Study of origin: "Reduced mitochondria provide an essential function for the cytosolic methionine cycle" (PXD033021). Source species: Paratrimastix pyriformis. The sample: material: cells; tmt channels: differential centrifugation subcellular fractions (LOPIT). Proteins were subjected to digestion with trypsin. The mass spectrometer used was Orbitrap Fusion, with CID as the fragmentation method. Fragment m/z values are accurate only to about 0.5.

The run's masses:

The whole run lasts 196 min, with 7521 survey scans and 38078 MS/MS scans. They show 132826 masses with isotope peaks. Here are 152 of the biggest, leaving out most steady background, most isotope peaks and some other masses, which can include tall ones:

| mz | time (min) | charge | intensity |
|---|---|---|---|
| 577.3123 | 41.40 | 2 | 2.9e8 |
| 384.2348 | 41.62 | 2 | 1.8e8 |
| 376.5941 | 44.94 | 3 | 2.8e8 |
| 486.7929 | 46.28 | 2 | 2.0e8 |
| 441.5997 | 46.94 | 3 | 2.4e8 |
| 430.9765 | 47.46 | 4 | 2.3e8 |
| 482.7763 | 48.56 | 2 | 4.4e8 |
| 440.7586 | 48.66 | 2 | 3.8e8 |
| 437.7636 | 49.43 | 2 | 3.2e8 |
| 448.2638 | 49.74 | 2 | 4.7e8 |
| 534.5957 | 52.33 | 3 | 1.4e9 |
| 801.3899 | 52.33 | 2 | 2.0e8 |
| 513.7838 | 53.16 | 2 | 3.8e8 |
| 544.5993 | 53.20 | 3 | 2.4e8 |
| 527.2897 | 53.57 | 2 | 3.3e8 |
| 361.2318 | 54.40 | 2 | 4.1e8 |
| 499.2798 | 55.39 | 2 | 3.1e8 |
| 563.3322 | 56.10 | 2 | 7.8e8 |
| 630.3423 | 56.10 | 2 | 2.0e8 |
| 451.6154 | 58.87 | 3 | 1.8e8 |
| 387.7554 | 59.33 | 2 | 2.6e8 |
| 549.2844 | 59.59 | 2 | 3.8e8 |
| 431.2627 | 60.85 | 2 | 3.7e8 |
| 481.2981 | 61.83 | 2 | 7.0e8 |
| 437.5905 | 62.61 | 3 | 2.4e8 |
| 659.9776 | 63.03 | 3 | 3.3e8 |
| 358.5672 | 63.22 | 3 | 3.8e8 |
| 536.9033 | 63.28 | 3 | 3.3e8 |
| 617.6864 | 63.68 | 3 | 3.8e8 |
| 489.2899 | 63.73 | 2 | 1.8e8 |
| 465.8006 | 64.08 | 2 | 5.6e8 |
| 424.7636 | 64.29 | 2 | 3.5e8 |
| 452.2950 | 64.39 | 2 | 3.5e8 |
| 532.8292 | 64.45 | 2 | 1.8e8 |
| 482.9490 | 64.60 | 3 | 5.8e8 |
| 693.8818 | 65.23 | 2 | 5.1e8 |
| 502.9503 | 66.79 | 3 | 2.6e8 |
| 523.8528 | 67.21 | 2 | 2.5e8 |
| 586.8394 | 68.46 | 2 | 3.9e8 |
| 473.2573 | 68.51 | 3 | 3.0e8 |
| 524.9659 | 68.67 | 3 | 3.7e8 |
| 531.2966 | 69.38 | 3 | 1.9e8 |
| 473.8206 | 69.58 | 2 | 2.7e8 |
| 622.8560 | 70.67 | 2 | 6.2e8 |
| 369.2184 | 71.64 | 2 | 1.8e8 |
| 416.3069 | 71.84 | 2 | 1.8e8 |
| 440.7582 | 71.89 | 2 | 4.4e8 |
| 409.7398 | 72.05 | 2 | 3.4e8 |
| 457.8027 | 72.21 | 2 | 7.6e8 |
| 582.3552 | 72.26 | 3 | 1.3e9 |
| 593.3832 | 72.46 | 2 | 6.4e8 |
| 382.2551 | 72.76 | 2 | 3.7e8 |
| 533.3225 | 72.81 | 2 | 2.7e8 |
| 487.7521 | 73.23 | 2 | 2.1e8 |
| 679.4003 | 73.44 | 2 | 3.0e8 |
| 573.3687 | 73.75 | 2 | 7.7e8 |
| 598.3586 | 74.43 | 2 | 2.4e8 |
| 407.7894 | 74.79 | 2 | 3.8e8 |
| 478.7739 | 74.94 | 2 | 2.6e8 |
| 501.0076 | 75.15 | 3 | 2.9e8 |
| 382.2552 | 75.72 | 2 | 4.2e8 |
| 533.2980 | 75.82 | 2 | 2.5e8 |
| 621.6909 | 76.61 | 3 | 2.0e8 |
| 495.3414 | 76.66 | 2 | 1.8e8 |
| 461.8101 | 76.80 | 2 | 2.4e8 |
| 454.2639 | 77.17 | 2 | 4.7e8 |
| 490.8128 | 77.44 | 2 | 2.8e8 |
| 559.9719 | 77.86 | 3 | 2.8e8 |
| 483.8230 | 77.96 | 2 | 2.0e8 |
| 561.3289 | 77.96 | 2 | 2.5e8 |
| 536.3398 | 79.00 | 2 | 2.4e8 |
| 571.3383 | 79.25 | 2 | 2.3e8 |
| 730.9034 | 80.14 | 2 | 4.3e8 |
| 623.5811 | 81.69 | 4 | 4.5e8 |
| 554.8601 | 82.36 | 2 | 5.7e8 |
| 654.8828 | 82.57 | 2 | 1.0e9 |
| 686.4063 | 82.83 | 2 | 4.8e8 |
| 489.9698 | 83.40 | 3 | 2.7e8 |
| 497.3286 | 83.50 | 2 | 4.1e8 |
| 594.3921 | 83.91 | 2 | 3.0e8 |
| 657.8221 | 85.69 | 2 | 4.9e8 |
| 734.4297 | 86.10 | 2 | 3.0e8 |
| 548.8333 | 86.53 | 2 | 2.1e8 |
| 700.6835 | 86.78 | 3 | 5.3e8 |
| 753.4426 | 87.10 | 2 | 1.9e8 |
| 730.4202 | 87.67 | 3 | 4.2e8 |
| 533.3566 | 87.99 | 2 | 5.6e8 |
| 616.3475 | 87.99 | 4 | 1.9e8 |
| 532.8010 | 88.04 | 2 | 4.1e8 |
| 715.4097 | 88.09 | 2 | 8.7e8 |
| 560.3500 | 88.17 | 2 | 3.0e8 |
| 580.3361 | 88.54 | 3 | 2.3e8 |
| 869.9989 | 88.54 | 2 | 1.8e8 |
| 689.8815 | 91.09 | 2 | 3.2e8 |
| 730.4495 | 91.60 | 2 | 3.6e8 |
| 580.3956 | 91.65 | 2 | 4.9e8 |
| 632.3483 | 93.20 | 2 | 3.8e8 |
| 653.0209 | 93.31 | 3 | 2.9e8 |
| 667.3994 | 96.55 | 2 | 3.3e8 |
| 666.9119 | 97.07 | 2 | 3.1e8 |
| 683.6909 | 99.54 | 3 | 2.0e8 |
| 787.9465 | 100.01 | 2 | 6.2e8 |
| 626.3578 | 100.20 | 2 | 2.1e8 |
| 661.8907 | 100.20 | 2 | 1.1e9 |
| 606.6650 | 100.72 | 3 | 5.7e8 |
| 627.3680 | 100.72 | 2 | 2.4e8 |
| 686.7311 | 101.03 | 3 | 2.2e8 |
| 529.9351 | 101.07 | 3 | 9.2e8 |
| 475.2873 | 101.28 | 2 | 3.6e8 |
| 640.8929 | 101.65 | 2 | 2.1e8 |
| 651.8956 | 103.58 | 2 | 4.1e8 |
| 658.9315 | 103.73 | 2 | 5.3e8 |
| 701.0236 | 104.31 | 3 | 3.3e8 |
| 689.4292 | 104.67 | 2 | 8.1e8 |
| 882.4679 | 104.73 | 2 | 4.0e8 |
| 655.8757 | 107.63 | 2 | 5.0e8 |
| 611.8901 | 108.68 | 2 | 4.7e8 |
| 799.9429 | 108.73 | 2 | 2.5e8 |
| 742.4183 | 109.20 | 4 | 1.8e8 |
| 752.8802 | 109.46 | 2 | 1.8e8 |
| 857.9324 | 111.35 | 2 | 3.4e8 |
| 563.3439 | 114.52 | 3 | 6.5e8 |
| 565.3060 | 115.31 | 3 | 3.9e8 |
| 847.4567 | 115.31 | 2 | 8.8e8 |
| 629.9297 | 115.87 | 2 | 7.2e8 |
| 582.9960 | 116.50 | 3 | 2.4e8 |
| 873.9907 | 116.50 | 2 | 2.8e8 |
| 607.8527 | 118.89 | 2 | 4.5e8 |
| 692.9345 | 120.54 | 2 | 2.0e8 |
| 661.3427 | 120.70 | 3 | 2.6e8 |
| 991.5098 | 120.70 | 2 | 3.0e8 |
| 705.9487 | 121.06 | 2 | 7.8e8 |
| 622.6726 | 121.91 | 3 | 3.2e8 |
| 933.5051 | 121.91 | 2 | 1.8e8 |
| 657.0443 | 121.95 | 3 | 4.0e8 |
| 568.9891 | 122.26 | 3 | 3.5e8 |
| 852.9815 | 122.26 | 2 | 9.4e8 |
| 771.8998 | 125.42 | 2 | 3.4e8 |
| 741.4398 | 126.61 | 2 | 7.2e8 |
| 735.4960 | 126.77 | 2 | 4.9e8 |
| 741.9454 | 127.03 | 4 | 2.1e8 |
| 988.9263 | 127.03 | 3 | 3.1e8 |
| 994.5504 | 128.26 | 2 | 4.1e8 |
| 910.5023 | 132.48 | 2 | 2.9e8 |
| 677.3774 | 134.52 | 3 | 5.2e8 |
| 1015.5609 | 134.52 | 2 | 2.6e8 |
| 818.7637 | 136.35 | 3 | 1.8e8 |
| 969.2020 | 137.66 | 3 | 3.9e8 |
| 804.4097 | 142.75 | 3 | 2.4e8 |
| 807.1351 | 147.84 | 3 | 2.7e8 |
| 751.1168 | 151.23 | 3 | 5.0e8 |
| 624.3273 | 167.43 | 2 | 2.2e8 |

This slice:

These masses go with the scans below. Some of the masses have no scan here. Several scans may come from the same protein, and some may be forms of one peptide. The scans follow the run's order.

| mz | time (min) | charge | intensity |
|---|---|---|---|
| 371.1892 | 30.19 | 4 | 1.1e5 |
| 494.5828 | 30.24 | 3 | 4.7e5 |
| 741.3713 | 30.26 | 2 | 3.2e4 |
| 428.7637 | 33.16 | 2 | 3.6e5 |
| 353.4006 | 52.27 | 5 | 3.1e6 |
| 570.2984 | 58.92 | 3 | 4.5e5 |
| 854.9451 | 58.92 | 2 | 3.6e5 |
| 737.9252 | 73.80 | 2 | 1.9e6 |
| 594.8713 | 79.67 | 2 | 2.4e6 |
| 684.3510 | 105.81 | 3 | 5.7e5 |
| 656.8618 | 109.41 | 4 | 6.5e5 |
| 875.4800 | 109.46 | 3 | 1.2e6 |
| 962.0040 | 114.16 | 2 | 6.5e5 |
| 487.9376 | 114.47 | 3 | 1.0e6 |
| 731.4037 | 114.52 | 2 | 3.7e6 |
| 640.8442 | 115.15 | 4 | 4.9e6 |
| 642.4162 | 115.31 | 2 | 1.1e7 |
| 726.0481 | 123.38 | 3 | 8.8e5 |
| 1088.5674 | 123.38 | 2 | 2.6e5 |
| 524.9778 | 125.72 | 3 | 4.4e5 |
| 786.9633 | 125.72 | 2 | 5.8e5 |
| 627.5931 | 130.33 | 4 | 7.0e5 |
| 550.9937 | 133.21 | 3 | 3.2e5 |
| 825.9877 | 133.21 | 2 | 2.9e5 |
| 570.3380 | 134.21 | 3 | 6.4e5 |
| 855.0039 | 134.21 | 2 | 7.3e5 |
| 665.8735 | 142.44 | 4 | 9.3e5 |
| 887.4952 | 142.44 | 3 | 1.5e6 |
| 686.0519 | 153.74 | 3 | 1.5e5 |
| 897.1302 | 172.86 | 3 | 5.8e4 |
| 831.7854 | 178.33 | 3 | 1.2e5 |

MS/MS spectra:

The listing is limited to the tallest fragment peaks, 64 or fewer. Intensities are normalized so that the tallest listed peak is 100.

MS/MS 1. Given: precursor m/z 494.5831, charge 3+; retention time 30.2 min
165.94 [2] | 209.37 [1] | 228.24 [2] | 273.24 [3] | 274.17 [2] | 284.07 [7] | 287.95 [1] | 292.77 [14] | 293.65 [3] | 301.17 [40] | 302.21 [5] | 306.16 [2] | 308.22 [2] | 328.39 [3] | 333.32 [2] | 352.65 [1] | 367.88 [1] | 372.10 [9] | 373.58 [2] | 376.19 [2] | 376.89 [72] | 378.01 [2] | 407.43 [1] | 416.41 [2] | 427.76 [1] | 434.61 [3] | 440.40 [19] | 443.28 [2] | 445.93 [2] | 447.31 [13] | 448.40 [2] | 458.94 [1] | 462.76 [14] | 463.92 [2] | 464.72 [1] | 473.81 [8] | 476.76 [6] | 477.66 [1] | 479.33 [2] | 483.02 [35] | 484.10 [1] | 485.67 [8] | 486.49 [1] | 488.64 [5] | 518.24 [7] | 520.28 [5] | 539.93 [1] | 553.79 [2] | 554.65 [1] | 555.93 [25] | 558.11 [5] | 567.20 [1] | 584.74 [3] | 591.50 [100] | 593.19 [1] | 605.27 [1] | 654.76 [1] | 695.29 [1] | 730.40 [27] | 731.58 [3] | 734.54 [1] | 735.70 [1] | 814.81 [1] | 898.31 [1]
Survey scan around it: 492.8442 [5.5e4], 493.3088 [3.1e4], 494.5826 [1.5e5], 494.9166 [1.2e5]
ID: YHAADGDPAHAK[TMT6plex] - high, 99%
Assignments: 376.19 y1+, 447.31 y2+, 292.77 y3++, 328.39 y4++, 376.89 y5++, 462.76 y7++, 520.28 y8++, 555.93 y9++, 591.50 y10++, 440.40 y11+++, 301.17 b2+, 372.10 b3+, 443.28 b4+, 558.11 b5+, 730.40 b7+, 518.24 b10++, 553.79 b11++, 273.24 a2+, 448.40 y2+ 13C, 731.58 b7+ 13C

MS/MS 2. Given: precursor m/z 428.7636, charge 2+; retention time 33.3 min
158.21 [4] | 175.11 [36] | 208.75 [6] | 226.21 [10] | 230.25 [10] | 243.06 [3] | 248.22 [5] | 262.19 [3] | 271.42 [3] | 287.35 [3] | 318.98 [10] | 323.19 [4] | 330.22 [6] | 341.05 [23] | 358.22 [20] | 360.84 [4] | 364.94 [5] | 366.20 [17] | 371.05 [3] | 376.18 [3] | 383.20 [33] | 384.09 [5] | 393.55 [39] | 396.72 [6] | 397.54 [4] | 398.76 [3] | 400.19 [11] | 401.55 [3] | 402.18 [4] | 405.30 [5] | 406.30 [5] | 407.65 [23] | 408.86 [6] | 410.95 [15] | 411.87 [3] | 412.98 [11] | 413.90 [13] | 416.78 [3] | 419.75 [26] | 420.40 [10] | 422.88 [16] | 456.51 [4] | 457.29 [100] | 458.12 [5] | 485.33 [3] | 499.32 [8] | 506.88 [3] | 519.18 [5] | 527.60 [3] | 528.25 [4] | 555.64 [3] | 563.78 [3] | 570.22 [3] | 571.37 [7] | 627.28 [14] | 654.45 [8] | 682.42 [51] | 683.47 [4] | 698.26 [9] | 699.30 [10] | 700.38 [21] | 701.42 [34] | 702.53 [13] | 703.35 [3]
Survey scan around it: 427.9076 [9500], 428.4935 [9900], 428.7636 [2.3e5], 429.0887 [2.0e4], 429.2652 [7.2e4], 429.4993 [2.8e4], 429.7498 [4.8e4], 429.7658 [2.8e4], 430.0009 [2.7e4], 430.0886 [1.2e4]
ID: [TMT6plex]-GAVAGPR - low, 40%
Assignments: 175.11 y1+, 400.19 y4+, 499.32 y5+, 358.22 b2+, 457.29 b3+, 528.25 b4+, 682.42 b6+, 383.20 y4-NH3+, 330.22 a2+, 654.45 a6+, 419.75 precursor-H2O++, 384.09 y4-NH3+ 13C, 458.12 b3+ 13C, 683.47 b6+ 13C

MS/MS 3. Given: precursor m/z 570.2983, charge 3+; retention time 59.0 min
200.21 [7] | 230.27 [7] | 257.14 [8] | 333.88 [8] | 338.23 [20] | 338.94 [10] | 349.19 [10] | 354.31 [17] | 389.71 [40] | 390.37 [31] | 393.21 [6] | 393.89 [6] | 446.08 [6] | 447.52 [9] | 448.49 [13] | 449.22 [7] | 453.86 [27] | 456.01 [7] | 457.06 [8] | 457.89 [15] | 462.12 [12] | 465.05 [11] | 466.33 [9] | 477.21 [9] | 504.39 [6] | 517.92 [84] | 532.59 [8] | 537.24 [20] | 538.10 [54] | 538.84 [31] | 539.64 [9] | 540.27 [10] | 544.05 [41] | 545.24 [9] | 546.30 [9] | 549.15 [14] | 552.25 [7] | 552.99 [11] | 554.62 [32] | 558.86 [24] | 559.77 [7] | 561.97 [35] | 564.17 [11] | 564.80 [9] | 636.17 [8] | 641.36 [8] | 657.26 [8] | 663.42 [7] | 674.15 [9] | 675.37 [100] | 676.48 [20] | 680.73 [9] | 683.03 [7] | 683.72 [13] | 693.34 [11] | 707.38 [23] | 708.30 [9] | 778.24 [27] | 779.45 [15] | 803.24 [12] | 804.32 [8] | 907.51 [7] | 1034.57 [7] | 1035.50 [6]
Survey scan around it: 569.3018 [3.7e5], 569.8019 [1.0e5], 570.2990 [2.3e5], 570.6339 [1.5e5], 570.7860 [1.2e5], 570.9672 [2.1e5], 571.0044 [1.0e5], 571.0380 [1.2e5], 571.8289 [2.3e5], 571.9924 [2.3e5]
ID: [TMT6plex]-TSAFAAQQPTGASSR - high, 99%
Assignments: 349.19 y3+, 477.21 y5+, 675.37 y7+, 338.23 y7++, 803.24 y8+, 466.33 y9++, 537.24 y11++, 707.38 b5+, 778.24 b6+, 389.71 b6++, 453.86 b7++, 1034.57 b8+, 517.92 b8++, 657.26 y7-H2O+, 393.21 y8-H2O++, 390.37 a2+, 680.73 b12++ or y14-H2O++, 676.48 y7+ 13C, 708.30 b5+ 13C, 804.32 y8+ 13C

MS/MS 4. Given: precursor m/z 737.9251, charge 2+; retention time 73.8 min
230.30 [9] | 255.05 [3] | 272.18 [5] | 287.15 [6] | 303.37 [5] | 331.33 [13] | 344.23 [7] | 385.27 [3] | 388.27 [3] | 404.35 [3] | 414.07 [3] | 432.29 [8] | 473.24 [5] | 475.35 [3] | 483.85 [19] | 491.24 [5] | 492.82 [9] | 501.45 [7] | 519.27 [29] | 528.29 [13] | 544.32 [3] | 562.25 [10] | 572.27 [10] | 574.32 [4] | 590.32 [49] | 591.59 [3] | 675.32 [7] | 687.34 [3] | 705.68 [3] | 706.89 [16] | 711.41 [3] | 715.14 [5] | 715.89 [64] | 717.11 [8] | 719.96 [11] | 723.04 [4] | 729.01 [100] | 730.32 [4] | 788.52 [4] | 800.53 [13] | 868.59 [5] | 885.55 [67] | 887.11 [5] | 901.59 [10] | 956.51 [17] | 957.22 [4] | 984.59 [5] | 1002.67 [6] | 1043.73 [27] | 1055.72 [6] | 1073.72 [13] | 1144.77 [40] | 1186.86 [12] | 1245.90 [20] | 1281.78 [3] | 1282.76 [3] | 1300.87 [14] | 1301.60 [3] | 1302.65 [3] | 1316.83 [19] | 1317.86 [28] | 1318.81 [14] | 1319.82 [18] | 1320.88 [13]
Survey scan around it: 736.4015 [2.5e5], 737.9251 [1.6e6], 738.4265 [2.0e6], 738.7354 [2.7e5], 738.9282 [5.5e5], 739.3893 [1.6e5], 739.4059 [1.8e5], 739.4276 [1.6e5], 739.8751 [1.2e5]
ID: [TMT6plex]-TTSAPLTTAINR - high, 99%
Assignments: 473.24 y4+, 574.32 y5+, 788.52 y7+, 885.55 y8+, 956.51 y9+, 1043.73 y10+, 1144.77 y11+, 331.33 b1+, 432.29 b2+, 519.27 b3+, 590.32 b4+, 687.34 b5+, 800.53 b6+, 901.59 b7+, 1002.67 b8+, 1073.72 b9+, 1186.86 b10+, 1300.87 b11+, 272.18 y2-NH3+, 385.27 y3-NH3+, 868.59 y8-NH3+, 501.45 b3-H2O+, 572.27 b4-H2O+, 984.59 b8-H2O+, 1055.72 b9-H2O+, 303.37 a1+, 404.35 a2+, 562.25 a4+, 729.01 precursor-H2O++

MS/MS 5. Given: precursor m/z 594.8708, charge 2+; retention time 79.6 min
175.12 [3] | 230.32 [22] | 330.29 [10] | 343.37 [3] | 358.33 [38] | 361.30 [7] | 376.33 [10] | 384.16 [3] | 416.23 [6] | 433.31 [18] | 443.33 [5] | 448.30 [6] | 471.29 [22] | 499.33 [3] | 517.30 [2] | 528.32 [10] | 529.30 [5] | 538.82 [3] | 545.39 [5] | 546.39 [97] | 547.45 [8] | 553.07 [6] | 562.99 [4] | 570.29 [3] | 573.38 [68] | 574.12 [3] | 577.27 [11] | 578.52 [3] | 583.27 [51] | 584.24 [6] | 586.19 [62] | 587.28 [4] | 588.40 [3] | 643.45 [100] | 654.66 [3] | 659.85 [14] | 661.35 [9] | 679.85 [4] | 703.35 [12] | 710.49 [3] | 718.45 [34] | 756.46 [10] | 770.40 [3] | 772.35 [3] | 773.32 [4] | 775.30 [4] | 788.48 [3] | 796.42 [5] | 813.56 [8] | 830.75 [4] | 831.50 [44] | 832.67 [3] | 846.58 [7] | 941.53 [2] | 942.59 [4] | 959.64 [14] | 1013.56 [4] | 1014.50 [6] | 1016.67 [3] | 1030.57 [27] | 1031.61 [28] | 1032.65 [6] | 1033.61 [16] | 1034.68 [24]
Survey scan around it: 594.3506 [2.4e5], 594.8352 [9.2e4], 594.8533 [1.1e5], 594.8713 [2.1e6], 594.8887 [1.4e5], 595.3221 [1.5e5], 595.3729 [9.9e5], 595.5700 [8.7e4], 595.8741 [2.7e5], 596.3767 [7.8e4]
ID: [TMT6plex]-QLGDLGK[TMT6plex] - high, 99%
Assignments: 376.33 y1+, 433.31 y2+, 546.39 y3+, 661.35 y4+, 718.45 y5+, 831.50 y6+, 471.29 b2+, 528.32 b3+, 643.45 b4+, 756.46 b5+, 796.42 b6-NH3+, 330.29 a1+, 443.33 a2+, 358.33 b1+ or y1-H2O+, 813.56 b6+ or y6-H2O+, 586.19 precursor-H2O++, 547.45 y3+ 13C, 832.67 y6+ 13C

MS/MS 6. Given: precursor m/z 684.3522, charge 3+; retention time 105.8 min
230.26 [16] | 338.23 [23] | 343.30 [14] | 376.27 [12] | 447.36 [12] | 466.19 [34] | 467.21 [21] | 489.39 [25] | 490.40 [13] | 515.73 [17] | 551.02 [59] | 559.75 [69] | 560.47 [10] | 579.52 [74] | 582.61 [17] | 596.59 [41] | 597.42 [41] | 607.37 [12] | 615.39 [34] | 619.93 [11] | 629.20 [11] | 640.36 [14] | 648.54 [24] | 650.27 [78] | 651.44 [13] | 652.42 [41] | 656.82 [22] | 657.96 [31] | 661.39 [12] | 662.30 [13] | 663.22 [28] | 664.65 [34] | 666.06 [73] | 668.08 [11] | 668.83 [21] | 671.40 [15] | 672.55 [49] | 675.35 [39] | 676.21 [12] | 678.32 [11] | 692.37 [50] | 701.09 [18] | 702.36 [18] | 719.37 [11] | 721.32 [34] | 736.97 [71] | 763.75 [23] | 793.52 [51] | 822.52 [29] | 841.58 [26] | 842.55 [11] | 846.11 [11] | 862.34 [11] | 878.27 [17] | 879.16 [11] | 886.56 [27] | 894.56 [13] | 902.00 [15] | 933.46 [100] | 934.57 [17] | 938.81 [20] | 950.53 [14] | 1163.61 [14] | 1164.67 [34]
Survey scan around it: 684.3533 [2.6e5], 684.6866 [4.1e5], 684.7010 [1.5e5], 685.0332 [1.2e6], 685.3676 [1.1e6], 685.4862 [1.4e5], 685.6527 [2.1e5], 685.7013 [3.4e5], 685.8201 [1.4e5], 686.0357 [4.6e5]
ID: [TMT6plex]-ASFDPDAPAGATAALQYR - high, 99%
Assignments: 338.23 y2+, 466.19 y3+, 721.32 y6+, 822.52 y7+, 447.36 y8++, 950.53 y9+, 559.75 y11++, 862.34 b6+, 933.46 b7+, 615.39 b11++, 666.06 b12++, 736.97 b14++, 793.52 b15++, 656.82 b12-H2O++, 719.37 a5+, 579.52 b10++ or y4+, 650.27 y5+ or b4+, 692.37 b13-H2O++ or y14-H2O++, 678.32 precursor-H2O+++, 934.57 b7+ 13C

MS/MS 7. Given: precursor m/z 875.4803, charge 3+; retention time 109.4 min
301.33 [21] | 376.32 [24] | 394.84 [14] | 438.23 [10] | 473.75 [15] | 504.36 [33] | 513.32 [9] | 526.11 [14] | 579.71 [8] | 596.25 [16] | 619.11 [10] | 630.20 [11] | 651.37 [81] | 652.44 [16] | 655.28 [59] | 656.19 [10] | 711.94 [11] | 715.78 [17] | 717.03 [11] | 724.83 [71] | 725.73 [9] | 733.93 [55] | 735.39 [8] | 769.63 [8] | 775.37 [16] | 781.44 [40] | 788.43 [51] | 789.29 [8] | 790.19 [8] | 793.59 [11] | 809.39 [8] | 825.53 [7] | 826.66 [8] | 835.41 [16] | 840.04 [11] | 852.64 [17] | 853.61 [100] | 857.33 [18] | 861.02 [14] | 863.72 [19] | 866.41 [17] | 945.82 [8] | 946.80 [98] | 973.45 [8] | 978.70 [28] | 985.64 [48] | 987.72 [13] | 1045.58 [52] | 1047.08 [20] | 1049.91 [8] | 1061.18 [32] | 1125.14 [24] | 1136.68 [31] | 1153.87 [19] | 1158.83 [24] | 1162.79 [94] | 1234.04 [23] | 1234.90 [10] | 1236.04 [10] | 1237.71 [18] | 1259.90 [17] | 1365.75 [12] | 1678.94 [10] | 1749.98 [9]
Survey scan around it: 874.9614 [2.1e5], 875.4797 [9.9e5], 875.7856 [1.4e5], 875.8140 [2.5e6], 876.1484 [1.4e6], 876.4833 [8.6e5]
ID: [TMT6plex]-APQEPTPWTQTLVASHFQK[TMT6plex] - high, 99%
Assignments: 376.32 y1+, 504.36 y2+, 651.37 y3+, 788.43 y4+, 394.84 y4++, 438.23 y5++, 946.80 y6+, 473.75 y6++, 1045.58 y7+, 1158.83 y8+, 1259.90 y9+, 985.64 y15++, 1049.91 y16++, 1162.79 y18++, 301.33 b1+, 655.28 b4+, 853.61 b6+, 1136.68 b8+, 1237.71 b9+, 1365.75 b10+, 733.93 b11++, 1678.94 b13+, 840.04 b13++, 1749.98 b14+, 987.72 b16++, 1061.18 b17++, 1125.14 b18++, 1153.87 y18-H2O++, 769.63 y18-H2O+++, 735.39 b5-NH3+, 835.41 b6-H2O+, 724.83 b11-H2O++, 781.44 b12-H2O++, 978.70 b16-H2O++, 825.53 a6+, 652.44 y3+ 13C, 656.19 b4+ 13C, 789.29 y4+ 13C

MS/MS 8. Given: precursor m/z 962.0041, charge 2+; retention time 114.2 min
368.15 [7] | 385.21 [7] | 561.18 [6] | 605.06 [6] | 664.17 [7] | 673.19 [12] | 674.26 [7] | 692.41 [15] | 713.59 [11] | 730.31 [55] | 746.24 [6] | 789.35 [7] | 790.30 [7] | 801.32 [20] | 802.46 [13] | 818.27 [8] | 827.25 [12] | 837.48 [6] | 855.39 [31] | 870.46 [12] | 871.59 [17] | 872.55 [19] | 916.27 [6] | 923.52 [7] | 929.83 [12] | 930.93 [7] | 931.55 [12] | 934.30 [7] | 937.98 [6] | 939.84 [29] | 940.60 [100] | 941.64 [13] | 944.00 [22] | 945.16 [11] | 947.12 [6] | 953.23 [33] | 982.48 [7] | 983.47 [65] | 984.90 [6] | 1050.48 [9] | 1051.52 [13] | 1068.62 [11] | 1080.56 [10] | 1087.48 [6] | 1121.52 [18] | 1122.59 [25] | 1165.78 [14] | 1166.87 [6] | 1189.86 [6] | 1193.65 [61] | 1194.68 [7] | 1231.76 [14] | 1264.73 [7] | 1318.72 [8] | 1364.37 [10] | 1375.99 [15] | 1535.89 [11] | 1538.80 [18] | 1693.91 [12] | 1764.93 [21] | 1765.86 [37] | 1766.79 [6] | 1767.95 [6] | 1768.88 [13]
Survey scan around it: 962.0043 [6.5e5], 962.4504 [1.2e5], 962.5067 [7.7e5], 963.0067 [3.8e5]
ID: [TMT6plex]-GTC[Carbamidomethyl]GSYQPLPTFPLR - high, 99%
Assignments: 385.21 y3+, 730.31 y6+, 940.60 y8+, 1068.62 y9+, 1231.76 y10+, 1318.72 y11+, 1535.89 y13+, 692.41 b5+, 855.39 b6+, 983.47 b7+, 1080.56 b8+, 1193.65 b9+, 1538.80 b12+, 923.52 y8-NH3+, 837.48 b6-H2O+, 953.23 precursor-H2O++, 941.64 y8+ 13C, 1194.68 b9+ 13C

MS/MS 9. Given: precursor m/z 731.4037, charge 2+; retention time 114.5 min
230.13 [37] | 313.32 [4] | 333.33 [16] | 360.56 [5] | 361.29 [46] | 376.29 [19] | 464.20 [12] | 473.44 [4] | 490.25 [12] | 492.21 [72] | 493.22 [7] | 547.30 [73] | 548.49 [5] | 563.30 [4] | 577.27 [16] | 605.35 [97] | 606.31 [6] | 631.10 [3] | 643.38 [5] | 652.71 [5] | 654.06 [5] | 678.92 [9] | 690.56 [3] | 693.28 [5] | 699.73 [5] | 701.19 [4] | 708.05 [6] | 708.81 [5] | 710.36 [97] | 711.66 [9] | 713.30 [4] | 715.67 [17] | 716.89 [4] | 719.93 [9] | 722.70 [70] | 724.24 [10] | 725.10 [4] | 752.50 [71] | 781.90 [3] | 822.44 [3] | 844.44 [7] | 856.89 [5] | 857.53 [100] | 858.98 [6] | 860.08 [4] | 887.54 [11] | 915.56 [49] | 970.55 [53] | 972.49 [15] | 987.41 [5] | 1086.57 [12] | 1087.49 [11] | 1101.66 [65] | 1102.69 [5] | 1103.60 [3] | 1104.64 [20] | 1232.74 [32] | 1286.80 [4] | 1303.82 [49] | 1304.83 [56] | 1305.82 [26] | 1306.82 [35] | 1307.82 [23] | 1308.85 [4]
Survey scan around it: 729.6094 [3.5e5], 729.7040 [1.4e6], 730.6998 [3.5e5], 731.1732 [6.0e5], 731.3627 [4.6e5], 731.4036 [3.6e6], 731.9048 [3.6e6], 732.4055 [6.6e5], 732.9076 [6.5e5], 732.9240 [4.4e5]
ID: [TMT6plex]-MMLFYGNK[TMT6plex] - high, 99%
Assignments: 376.29 y1+, 490.25 y2+, 547.30 y3+, 710.36 y4+, 857.53 y5+, 970.55 y6+, 1101.66 y7+, 361.29 b1+, 492.21 b2+, 605.35 b3+, 752.50 b4+, 915.56 b5+, 972.49 b6+, 1086.57 b7+, 473.44 y2-NH3+, 333.33 a1+, 464.20 a2+, 577.27 a3+, 887.54 a5+, 722.70 precursor-H2O++, 493.22 b2+ 13C, 548.49 y3+ 13C, 606.31 b3+ 13C, 1102.69 y7+ 13C

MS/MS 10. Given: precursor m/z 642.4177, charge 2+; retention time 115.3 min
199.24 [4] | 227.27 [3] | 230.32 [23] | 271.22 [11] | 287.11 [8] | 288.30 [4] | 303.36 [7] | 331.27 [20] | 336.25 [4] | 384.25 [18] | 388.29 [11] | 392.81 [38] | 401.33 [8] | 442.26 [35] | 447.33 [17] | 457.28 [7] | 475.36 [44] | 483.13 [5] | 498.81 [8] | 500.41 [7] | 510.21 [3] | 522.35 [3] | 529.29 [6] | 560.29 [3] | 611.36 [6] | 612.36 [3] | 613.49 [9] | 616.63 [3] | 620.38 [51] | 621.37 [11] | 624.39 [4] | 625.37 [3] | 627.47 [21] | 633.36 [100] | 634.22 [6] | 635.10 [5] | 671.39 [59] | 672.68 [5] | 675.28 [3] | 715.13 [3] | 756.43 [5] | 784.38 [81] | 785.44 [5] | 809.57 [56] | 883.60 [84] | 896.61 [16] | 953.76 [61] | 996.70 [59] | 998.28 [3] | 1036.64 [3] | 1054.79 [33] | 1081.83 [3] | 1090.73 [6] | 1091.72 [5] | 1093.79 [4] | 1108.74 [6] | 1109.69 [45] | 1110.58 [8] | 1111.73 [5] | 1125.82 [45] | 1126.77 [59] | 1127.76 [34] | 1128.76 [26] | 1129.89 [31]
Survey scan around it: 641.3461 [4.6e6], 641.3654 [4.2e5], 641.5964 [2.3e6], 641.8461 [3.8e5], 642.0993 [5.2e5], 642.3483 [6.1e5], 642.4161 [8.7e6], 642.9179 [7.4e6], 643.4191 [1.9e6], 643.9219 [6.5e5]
ID: [TMT6plex]-TGSPVLVLLR - high, 99%
Assignments: 288.30 y2+, 401.33 y3+, 500.41 y4+, 613.49 y5+, 809.57 y7+, 896.61 y8+, 953.76 y9+, 331.27 b1+, 388.29 b2+, 475.36 b3+, 671.39 b5+, 784.38 b6+, 883.60 b7+, 996.70 b8+, 1109.69 b9+, 271.22 y2-NH3+, 384.25 y3-NH3+, 457.28 b3-H2O+, 303.36 a1+, 447.33 a3+, 1081.83 a9+, 633.36 precursor-H2O++, 785.44 b6+ 13C, 1110.58 b9+ 13C

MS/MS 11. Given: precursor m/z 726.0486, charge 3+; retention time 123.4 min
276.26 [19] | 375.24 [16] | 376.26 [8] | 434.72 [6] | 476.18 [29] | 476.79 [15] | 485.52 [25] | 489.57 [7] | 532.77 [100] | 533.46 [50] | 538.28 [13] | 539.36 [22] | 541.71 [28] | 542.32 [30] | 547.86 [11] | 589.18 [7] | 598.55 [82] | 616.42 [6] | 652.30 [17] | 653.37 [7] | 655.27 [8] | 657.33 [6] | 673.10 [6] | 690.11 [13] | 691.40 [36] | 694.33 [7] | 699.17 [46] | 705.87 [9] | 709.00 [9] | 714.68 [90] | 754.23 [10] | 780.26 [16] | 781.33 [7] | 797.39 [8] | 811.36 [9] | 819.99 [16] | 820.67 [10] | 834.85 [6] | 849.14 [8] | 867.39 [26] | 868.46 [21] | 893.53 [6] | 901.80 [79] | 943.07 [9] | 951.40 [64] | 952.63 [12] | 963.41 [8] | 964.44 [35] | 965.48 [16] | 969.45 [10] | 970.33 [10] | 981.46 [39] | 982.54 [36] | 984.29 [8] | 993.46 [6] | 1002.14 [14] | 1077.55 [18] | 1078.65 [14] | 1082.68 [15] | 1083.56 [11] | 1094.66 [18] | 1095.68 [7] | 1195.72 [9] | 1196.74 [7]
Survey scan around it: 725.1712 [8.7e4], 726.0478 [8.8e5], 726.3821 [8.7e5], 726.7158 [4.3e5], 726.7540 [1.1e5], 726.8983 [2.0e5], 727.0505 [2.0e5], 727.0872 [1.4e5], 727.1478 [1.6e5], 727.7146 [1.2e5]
ID: [TMT6plex]-VMSSYATLLNSQNYVTR - high, 99%
Assignments: 276.26 y2+, 375.24 y3+, 538.28 y4+, 652.30 y5+, 780.26 y6+, 867.39 y7+, 981.46 y8+, 1094.66 y9+, 547.86 y9++, 797.39 b5+, 969.45 b7+, 1082.68 b8+, 541.71 b8++, 1195.72 b9+, 598.55 b9++, 699.17 b11++, 819.99 b13++, 901.80 b14++, 963.41 y8-H2O+, 964.44 y8-NH3+, 1077.55 y9-NH3+, 616.42 b4-H2O+, 532.77 b8-H2O++, 690.11 b11-H2O++ or y12++, 951.40 b15++ or b7-H2O+, 653.37 y5+ 13C, 781.33 y6+ 13C, 965.48 y8-NH3+ 13C, 1078.65 y9-NH3+ 13C, 1083.56 b8+ 13C, 1095.68 y9+ 13C, 1196.74 b9+ 13C

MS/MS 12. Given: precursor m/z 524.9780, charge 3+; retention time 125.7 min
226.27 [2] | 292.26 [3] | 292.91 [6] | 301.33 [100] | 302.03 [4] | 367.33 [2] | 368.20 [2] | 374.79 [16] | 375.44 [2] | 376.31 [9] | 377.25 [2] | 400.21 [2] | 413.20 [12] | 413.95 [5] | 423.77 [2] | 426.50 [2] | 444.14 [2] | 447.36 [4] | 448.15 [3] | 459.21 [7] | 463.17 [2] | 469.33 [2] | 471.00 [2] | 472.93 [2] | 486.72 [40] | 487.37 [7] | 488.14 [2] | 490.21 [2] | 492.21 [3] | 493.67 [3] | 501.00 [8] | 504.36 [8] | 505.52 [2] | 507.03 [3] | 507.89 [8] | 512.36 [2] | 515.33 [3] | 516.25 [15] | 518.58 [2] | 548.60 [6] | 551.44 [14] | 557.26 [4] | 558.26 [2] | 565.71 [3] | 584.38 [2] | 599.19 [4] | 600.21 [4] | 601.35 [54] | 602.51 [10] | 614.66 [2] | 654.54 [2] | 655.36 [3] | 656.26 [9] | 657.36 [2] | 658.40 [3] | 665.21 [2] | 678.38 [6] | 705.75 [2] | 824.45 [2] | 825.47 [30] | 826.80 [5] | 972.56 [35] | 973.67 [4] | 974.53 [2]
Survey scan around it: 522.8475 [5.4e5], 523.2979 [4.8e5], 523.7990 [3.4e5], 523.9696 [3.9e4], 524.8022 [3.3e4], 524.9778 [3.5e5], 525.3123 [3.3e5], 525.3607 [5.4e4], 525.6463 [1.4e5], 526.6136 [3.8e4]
ID: [TMT6plex]-TLAYFFPQK[TMT6plex] - high, 99%
Assignments: 376.31 y1+, 504.36 y2+, 601.35 y3+, 301.33 y3++, 374.79 y4++, 515.33 b3+, 678.38 b4+, 825.47 b5+, 413.20 b5++, 972.56 b6+, 486.72 b6++, 584.38 y3-NH3+, 377.25 y1+ 13C, 505.52 y2+ 13C, 602.51 y3+ 13C, 973.67 b6+ 13C

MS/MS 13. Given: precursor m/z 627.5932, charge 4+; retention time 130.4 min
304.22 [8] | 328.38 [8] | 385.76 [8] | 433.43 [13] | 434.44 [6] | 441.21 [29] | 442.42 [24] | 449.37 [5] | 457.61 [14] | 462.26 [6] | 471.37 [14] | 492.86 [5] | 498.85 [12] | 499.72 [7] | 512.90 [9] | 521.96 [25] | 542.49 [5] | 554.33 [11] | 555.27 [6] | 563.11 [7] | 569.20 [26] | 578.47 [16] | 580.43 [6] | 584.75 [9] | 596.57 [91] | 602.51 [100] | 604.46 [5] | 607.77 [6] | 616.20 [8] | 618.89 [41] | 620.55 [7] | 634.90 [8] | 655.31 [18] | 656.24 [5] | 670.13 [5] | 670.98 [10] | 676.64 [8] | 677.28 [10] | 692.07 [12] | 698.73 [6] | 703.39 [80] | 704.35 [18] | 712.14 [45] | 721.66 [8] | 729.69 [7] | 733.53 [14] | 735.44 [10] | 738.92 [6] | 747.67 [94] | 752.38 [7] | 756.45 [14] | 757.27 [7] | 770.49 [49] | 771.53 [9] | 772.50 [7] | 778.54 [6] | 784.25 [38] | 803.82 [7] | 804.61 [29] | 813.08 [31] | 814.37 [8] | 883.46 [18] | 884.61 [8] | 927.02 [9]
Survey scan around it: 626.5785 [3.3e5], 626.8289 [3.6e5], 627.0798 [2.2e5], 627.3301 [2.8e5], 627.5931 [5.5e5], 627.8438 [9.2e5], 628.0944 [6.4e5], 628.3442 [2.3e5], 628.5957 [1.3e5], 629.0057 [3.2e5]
ID: [TMT6plex]-QVMDTHTLIATALLDTIHER - high, 99%
Assignments: 304.22 y2+, 441.21 y3+, 554.33 y4+, 655.31 y5+, 328.38 y5++, 770.49 y6+, 385.76 y6++, 883.46 y7+, 498.85 y8++, 584.75 y10++, 620.55 y11++, 677.28 y12++, 733.53 y13++, 784.25 y14++, 602.51 y16+++, 703.39 b4+, 471.37 b6++, 521.96 b7++, 578.47 b8++, 756.45 b12++, 813.08 b13++, 927.02 b15++, 752.38 y6-H2O+, 712.14 b11-H2O++, 747.67 b12-H2O++, 634.90 b9++ or y17-H2O+++, 656.24 y5+ 13C, 704.35 b4+ 13C, 771.53 y6+ 13C, 884.61 y7+ 13C

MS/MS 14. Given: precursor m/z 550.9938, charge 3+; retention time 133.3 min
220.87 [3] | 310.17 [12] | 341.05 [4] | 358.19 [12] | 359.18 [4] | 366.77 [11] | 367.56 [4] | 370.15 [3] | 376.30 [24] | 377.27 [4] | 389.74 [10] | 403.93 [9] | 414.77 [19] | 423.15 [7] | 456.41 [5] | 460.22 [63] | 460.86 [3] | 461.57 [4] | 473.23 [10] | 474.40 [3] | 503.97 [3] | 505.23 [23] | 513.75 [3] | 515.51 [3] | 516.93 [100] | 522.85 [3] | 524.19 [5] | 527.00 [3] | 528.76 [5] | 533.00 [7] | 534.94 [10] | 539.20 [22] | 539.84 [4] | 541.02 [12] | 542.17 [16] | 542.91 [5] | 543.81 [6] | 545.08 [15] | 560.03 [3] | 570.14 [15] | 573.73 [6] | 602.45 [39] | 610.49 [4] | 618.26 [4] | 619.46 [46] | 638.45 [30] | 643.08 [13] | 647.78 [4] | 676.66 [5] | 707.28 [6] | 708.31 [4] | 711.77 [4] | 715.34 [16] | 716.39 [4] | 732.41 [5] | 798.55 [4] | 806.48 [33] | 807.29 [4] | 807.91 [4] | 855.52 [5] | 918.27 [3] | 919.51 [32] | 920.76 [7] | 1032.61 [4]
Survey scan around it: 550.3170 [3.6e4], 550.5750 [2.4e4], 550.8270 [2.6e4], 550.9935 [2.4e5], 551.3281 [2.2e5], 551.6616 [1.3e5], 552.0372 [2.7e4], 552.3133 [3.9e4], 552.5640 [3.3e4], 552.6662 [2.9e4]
ID: [TMT6plex]-LC[Carbamidomethyl]FGVLLNEK[TMT6plex] - high, 99%
Assignments: 376.30 y1+, 505.23 y2+, 619.46 y3+, 310.17 y3++, 732.41 y4+, 366.77 y4++, 473.23 y6++, 806.48 b5+, 403.93 b5++, 919.51 b6+, 460.22 b6++, 1032.61 b7+, 516.93 b7++, 638.45 b9++, 715.34 y4-NH3+, 545.08 precursor-H2O+++, 377.27 y1+ 13C, 716.39 y4-NH3+ 13C, 807.29 b5+ 13C

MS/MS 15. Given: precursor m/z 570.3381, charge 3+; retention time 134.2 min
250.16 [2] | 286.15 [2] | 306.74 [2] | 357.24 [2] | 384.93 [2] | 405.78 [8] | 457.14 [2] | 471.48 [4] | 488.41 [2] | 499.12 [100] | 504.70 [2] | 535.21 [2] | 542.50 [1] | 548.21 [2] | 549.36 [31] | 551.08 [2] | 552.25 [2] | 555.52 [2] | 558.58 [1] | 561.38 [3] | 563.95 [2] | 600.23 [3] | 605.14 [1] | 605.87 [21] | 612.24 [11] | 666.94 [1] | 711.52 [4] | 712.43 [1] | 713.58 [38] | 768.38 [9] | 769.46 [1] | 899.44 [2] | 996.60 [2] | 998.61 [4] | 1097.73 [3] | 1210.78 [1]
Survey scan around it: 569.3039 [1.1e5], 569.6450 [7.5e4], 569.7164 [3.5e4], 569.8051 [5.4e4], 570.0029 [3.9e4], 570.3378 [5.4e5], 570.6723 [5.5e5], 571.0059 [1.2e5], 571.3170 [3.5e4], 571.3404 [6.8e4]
ID: [TMT6plex]-QLEIPMGVLPQVR - high, 99%
Assignments: 250.16 y4++, 612.24 y5+, 711.52 y6+, 384.93 y7++, 899.44 y8+, 996.60 y9+, 600.23 b3+, 713.58 b4+, 357.24 b4++, 405.78 b5++, 998.61 b7+, 1097.73 b8+, 549.36 b8++, 1210.78 b9+, 605.87 b9++, 499.12 y9++ or y4+, 768.38 y7+ or b12++, 712.43 y6+ 13C

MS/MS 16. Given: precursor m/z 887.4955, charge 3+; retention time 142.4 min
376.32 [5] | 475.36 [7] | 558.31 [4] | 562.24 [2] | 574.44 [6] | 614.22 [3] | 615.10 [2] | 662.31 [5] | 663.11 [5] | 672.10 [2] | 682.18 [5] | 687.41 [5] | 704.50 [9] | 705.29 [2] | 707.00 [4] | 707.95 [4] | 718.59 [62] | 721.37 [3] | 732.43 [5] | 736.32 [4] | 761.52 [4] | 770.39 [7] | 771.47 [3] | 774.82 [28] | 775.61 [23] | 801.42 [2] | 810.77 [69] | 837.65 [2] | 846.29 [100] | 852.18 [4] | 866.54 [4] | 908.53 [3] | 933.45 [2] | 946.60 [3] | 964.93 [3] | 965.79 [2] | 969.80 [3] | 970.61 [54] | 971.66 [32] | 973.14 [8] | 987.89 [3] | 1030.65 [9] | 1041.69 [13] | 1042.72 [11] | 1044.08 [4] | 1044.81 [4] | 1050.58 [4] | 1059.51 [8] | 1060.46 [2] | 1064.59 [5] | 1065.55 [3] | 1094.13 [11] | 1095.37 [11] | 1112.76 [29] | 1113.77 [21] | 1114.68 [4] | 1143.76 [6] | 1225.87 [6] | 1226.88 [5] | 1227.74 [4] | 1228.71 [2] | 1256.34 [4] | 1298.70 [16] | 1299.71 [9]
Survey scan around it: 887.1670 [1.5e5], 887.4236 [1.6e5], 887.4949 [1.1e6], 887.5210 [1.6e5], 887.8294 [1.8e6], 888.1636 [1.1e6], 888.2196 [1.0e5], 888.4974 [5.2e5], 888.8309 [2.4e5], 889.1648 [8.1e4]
ID: [TMT6plex]-QVTPDYMYAHIAAPWLVVK[TMT6plex] - high, 99%
Assignments: 376.32 y1+, 475.36 y2+, 574.44 y3+, 970.61 y6+, 1041.69 y7+, 1112.76 y8+, 1225.87 y9+, 682.18 y10++, 558.31 b3+, 770.39 b5+, 933.45 b6+, 1064.59 b7+, 1298.70 b9+, 718.59 b10++, 774.82 b11++, 810.77 b12++, 846.29 b13++, 1044.08 b16++, 771.47 b5+ 13C, 971.66 y6+ 13C, 1065.55 b7+ 13C, 1113.77 y8+ 13C, 1226.88 y9+ 13C, 1299.71 b9+ 13C

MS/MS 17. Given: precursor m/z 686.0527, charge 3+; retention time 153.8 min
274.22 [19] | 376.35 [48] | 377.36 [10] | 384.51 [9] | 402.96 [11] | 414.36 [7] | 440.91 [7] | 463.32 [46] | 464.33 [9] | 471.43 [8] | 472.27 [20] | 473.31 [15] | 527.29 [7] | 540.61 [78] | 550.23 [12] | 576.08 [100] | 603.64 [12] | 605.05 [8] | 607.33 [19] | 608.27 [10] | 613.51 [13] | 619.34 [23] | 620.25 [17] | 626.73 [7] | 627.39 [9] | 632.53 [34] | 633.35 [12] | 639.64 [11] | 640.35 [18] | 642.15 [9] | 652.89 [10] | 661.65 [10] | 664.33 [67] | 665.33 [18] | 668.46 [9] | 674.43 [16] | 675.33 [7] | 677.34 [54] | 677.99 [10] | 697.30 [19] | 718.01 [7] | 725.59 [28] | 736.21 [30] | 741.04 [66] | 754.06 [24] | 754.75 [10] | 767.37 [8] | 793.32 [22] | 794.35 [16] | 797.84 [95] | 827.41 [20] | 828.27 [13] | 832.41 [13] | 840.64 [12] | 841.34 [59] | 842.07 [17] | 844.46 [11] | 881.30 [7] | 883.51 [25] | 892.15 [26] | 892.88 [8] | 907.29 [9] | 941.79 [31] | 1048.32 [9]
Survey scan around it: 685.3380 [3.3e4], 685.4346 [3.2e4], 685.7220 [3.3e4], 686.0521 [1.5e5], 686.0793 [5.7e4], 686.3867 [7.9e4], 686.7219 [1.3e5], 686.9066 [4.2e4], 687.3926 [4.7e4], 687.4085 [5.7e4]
ID: [TMT6plex]-LAGPAGALQAALEGGFEVR - fairly high, 90%
Assignments: 274.22 y2+, 550.23 y4+, 607.33 y5+, 664.33 y6+, 793.32 y7+, 414.36 b2+, 471.43 b3+, 767.37 b7+, 440.91 b8++, 540.61 b10++, 576.08 b11++, 632.53 b12++, 697.30 b13++, 725.59 b14++, 754.06 b15++, 827.41 b16++, 892.15 b17++, 941.79 b18++, 668.46 a6+, 608.27 y5+ 13C, 665.33 y6+ 13C

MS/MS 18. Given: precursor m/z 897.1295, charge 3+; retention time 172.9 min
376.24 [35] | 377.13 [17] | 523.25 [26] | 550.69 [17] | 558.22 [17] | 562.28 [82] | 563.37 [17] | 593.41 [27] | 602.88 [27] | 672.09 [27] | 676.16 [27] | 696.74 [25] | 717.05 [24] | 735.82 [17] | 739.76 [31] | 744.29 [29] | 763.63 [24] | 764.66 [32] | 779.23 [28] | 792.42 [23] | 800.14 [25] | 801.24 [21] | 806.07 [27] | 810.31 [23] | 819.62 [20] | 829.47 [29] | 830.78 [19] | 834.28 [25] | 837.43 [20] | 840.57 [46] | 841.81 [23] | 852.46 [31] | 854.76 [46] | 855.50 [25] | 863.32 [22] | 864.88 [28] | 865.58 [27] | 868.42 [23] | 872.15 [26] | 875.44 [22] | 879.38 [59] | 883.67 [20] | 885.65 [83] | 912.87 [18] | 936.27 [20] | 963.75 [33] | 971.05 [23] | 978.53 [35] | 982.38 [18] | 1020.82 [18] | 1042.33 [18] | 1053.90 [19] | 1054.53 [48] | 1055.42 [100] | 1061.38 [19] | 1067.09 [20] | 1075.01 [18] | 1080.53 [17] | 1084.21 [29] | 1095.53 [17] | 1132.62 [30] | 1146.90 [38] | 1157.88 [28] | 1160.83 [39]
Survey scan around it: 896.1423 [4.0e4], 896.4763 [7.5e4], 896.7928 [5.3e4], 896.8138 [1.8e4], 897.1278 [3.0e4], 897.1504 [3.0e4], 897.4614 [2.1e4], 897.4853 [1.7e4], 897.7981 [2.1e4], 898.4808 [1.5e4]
ID: not identified

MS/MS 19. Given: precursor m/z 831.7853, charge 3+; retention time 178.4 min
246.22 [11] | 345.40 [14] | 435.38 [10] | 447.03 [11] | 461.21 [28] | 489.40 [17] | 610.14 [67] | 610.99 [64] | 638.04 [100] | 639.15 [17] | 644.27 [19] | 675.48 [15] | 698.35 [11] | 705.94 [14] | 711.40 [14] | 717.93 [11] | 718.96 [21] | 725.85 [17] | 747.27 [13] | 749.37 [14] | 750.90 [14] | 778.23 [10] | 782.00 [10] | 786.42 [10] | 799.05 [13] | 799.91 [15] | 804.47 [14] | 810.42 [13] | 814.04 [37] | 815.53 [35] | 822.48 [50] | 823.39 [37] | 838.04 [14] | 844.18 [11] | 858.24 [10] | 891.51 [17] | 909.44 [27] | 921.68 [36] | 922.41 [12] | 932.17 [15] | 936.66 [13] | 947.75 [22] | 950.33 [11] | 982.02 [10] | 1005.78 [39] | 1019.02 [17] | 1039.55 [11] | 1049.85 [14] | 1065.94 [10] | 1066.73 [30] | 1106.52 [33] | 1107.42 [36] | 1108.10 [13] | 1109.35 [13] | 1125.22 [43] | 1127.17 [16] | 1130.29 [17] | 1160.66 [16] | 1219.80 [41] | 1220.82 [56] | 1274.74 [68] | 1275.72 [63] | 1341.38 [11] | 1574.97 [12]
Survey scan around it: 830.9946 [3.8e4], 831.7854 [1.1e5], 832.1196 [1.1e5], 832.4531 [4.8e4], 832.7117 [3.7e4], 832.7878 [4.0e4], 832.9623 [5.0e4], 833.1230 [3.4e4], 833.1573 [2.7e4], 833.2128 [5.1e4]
ID: [TMT6plex]-AFLNFVGQLPQDLM[Oxidation]DTLVAR - fairly high, 90%
Assignments: 246.22 y2+, 345.40 y3+, 1049.85 y9+, 1274.74 y11+, 638.04 y11++, 675.48 b4+, 822.48 b5+, 921.68 b6+, 1106.52 b8+, 1219.80 b9+, 1019.02 b16++, 804.47 y7-NH3+ or b5-H2O+, 1275.72 y11+ 13C

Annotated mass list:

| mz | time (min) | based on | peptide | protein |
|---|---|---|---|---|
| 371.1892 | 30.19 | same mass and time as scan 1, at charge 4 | YHAADGDPAHAK[TMT6plex] | Carboxylesterase family protein (A0ABQ8U7Z7) |
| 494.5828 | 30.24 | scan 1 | YHAADGDPAHAK[TMT6plex] | Carboxylesterase family protein (A0ABQ8U7Z7) |
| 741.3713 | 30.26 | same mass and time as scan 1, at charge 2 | YHAADGDPAHAK[TMT6plex] | Carboxylesterase family protein (A0ABQ8U7Z7) |
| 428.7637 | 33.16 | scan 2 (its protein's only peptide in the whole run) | [TMT6plex]-GAVAGPR (only a guess) | Protein kinase domain-containing protein (A0ABQ8UTA0), if the peptide is right (rests on one peptide) |
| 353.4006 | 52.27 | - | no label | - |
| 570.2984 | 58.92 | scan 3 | [TMT6plex]-TSAFAAQQPTGASSR | Sec1-like protein (A0ABQ8UJK4) |
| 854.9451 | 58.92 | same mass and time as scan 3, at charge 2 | [TMT6plex]-TSAFAAQQPTGASSR | Sec1-like protein (A0ABQ8UJK4) |
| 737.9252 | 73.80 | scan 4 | [TMT6plex]-TTSAPLTTAINR | AP-2 complex subunit alpha-1 (A0ABQ8USV9) |
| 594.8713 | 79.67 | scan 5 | [TMT6plex]-QLGDLGK[TMT6plex] | Sec1-like protein (A0ABQ8UJK4) |
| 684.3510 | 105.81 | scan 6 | [TMT6plex]-ASFDPDAPAGATAALQYR | REJ domain (A0ABQ8UDE2) |
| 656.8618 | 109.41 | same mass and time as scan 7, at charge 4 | [TMT6plex]-APQEPTPWTQTLVASHFQK[TMT6plex] | Carboxylesterase family protein (A0ABQ8U7Z7) |
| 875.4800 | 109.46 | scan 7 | [TMT6plex]-APQEPTPWTQTLVASHFQK[TMT6plex] | Carboxylesterase family protein (A0ABQ8U7Z7) |
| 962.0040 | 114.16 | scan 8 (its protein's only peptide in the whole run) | [TMT6plex]-GTC[Carbamidomethyl]GSYQPLPTFPLR | ALG3 protein (A0ABQ8U8D8) (rests on one peptide) |
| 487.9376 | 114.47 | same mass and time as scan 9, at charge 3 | [TMT6plex]-MMLFYGNK[TMT6plex] | AP-2 complex subunit alpha-1 (A0ABQ8USV9) |
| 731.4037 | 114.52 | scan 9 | [TMT6plex]-MMLFYGNK[TMT6plex] | AP-2 complex subunit alpha-1 (A0ABQ8USV9) |
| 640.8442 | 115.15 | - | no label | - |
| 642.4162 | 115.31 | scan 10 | [TMT6plex]-TGSPVLVLLR | AP-2 complex subunit alpha-1 (A0ABQ8USV9) |
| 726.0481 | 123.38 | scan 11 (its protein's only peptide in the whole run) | [TMT6plex]-VMSSYATLLNSQNYVTR | Calcium-binding protein 39 (A0ABQ8UNK6) (rests on one peptide) |
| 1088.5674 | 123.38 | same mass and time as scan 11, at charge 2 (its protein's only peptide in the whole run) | [TMT6plex]-VMSSYATLLNSQNYVTR | Calcium-binding protein 39 (A0ABQ8UNK6) (rests on one peptide) |
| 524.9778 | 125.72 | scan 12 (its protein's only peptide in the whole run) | [TMT6plex]-TLAYFFPQK[TMT6plex] | CPBP family intramembrane metalloprotease (A0ABQ8UWB1) (rests on one peptide) |
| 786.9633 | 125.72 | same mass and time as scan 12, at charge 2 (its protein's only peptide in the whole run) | [TMT6plex]-TLAYFFPQK[TMT6plex] | CPBP family intramembrane metalloprotease (A0ABQ8UWB1) (rests on one peptide) |
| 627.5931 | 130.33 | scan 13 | [TMT6plex]-QVMDTHTLIATALLDTIHER | Sec1-like protein (A0ABQ8UJK4) |
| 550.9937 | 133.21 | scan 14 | [TMT6plex]-LC[Carbamidomethyl]FGVLLNEK[TMT6plex] | AP-2 complex subunit alpha-1 (A0ABQ8USV9) |
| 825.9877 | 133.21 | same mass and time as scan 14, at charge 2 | [TMT6plex]-LC[Carbamidomethyl]FGVLLNEK[TMT6plex] | AP-2 complex subunit alpha-1 (A0ABQ8USV9) |
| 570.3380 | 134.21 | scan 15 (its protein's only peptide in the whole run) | [TMT6plex]-QLEIPMGVLPQVR | glycerol kinase (A0ABQ8UWV7) (rests on one peptide) |
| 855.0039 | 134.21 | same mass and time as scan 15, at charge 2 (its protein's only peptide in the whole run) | [TMT6plex]-QLEIPMGVLPQVR | glycerol kinase (A0ABQ8UWV7) (rests on one peptide) |
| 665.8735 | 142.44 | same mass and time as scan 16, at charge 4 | [TMT6plex]-QVTPDYMYAHIAAPWLVVK[TMT6plex] | AP-2 complex subunit alpha-1 (A0ABQ8USV9) |
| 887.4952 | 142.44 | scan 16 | [TMT6plex]-QVTPDYMYAHIAAPWLVVK[TMT6plex] | AP-2 complex subunit alpha-1 (A0ABQ8USV9) |
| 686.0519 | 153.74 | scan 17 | [TMT6plex]-LAGPAGALQAALEGGFEVR | REJ domain (A0ABQ8UDE2) |
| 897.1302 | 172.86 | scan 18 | no label | - |
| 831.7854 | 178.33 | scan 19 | [TMT6plex]-AFLNFVGQLPQDLM[Oxidation]DTLVAR | Sec1-like protein (A0ABQ8UJK4) |

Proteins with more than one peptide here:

- Scans 1 and 7: 2 peptides of Carboxylesterase family protein (PAPYR_9605, A0ABQ8U7Z7). These scans cover residues 105-123 and 155-166 of its 709 residues.
- Scans 3, 5, 13 and 19: 4 peptides of Sec1-like protein (PAPYR_4710, A0ABQ8UJK4). These scans cover residues 582-601, 914-933, 1072-1086 and 1196-1202 of its 1206 residues.
- Scans 4, 9, 10, 14 and 16: 5 peptides of AP-2 complex subunit alpha-1 (PAPYR_3269, A0ABQ8USV9). These scans cover residues 92-101, 237-255, 806-813, 969-978 and 996-1007 of its 2134 residues.
- Scans 6 and 17: 2 peptides of REJ domain (PAPYR_7298, A0ABQ8UDE2). These scans cover residues 4065-4083 and 4581-4598 of its 6100 residues.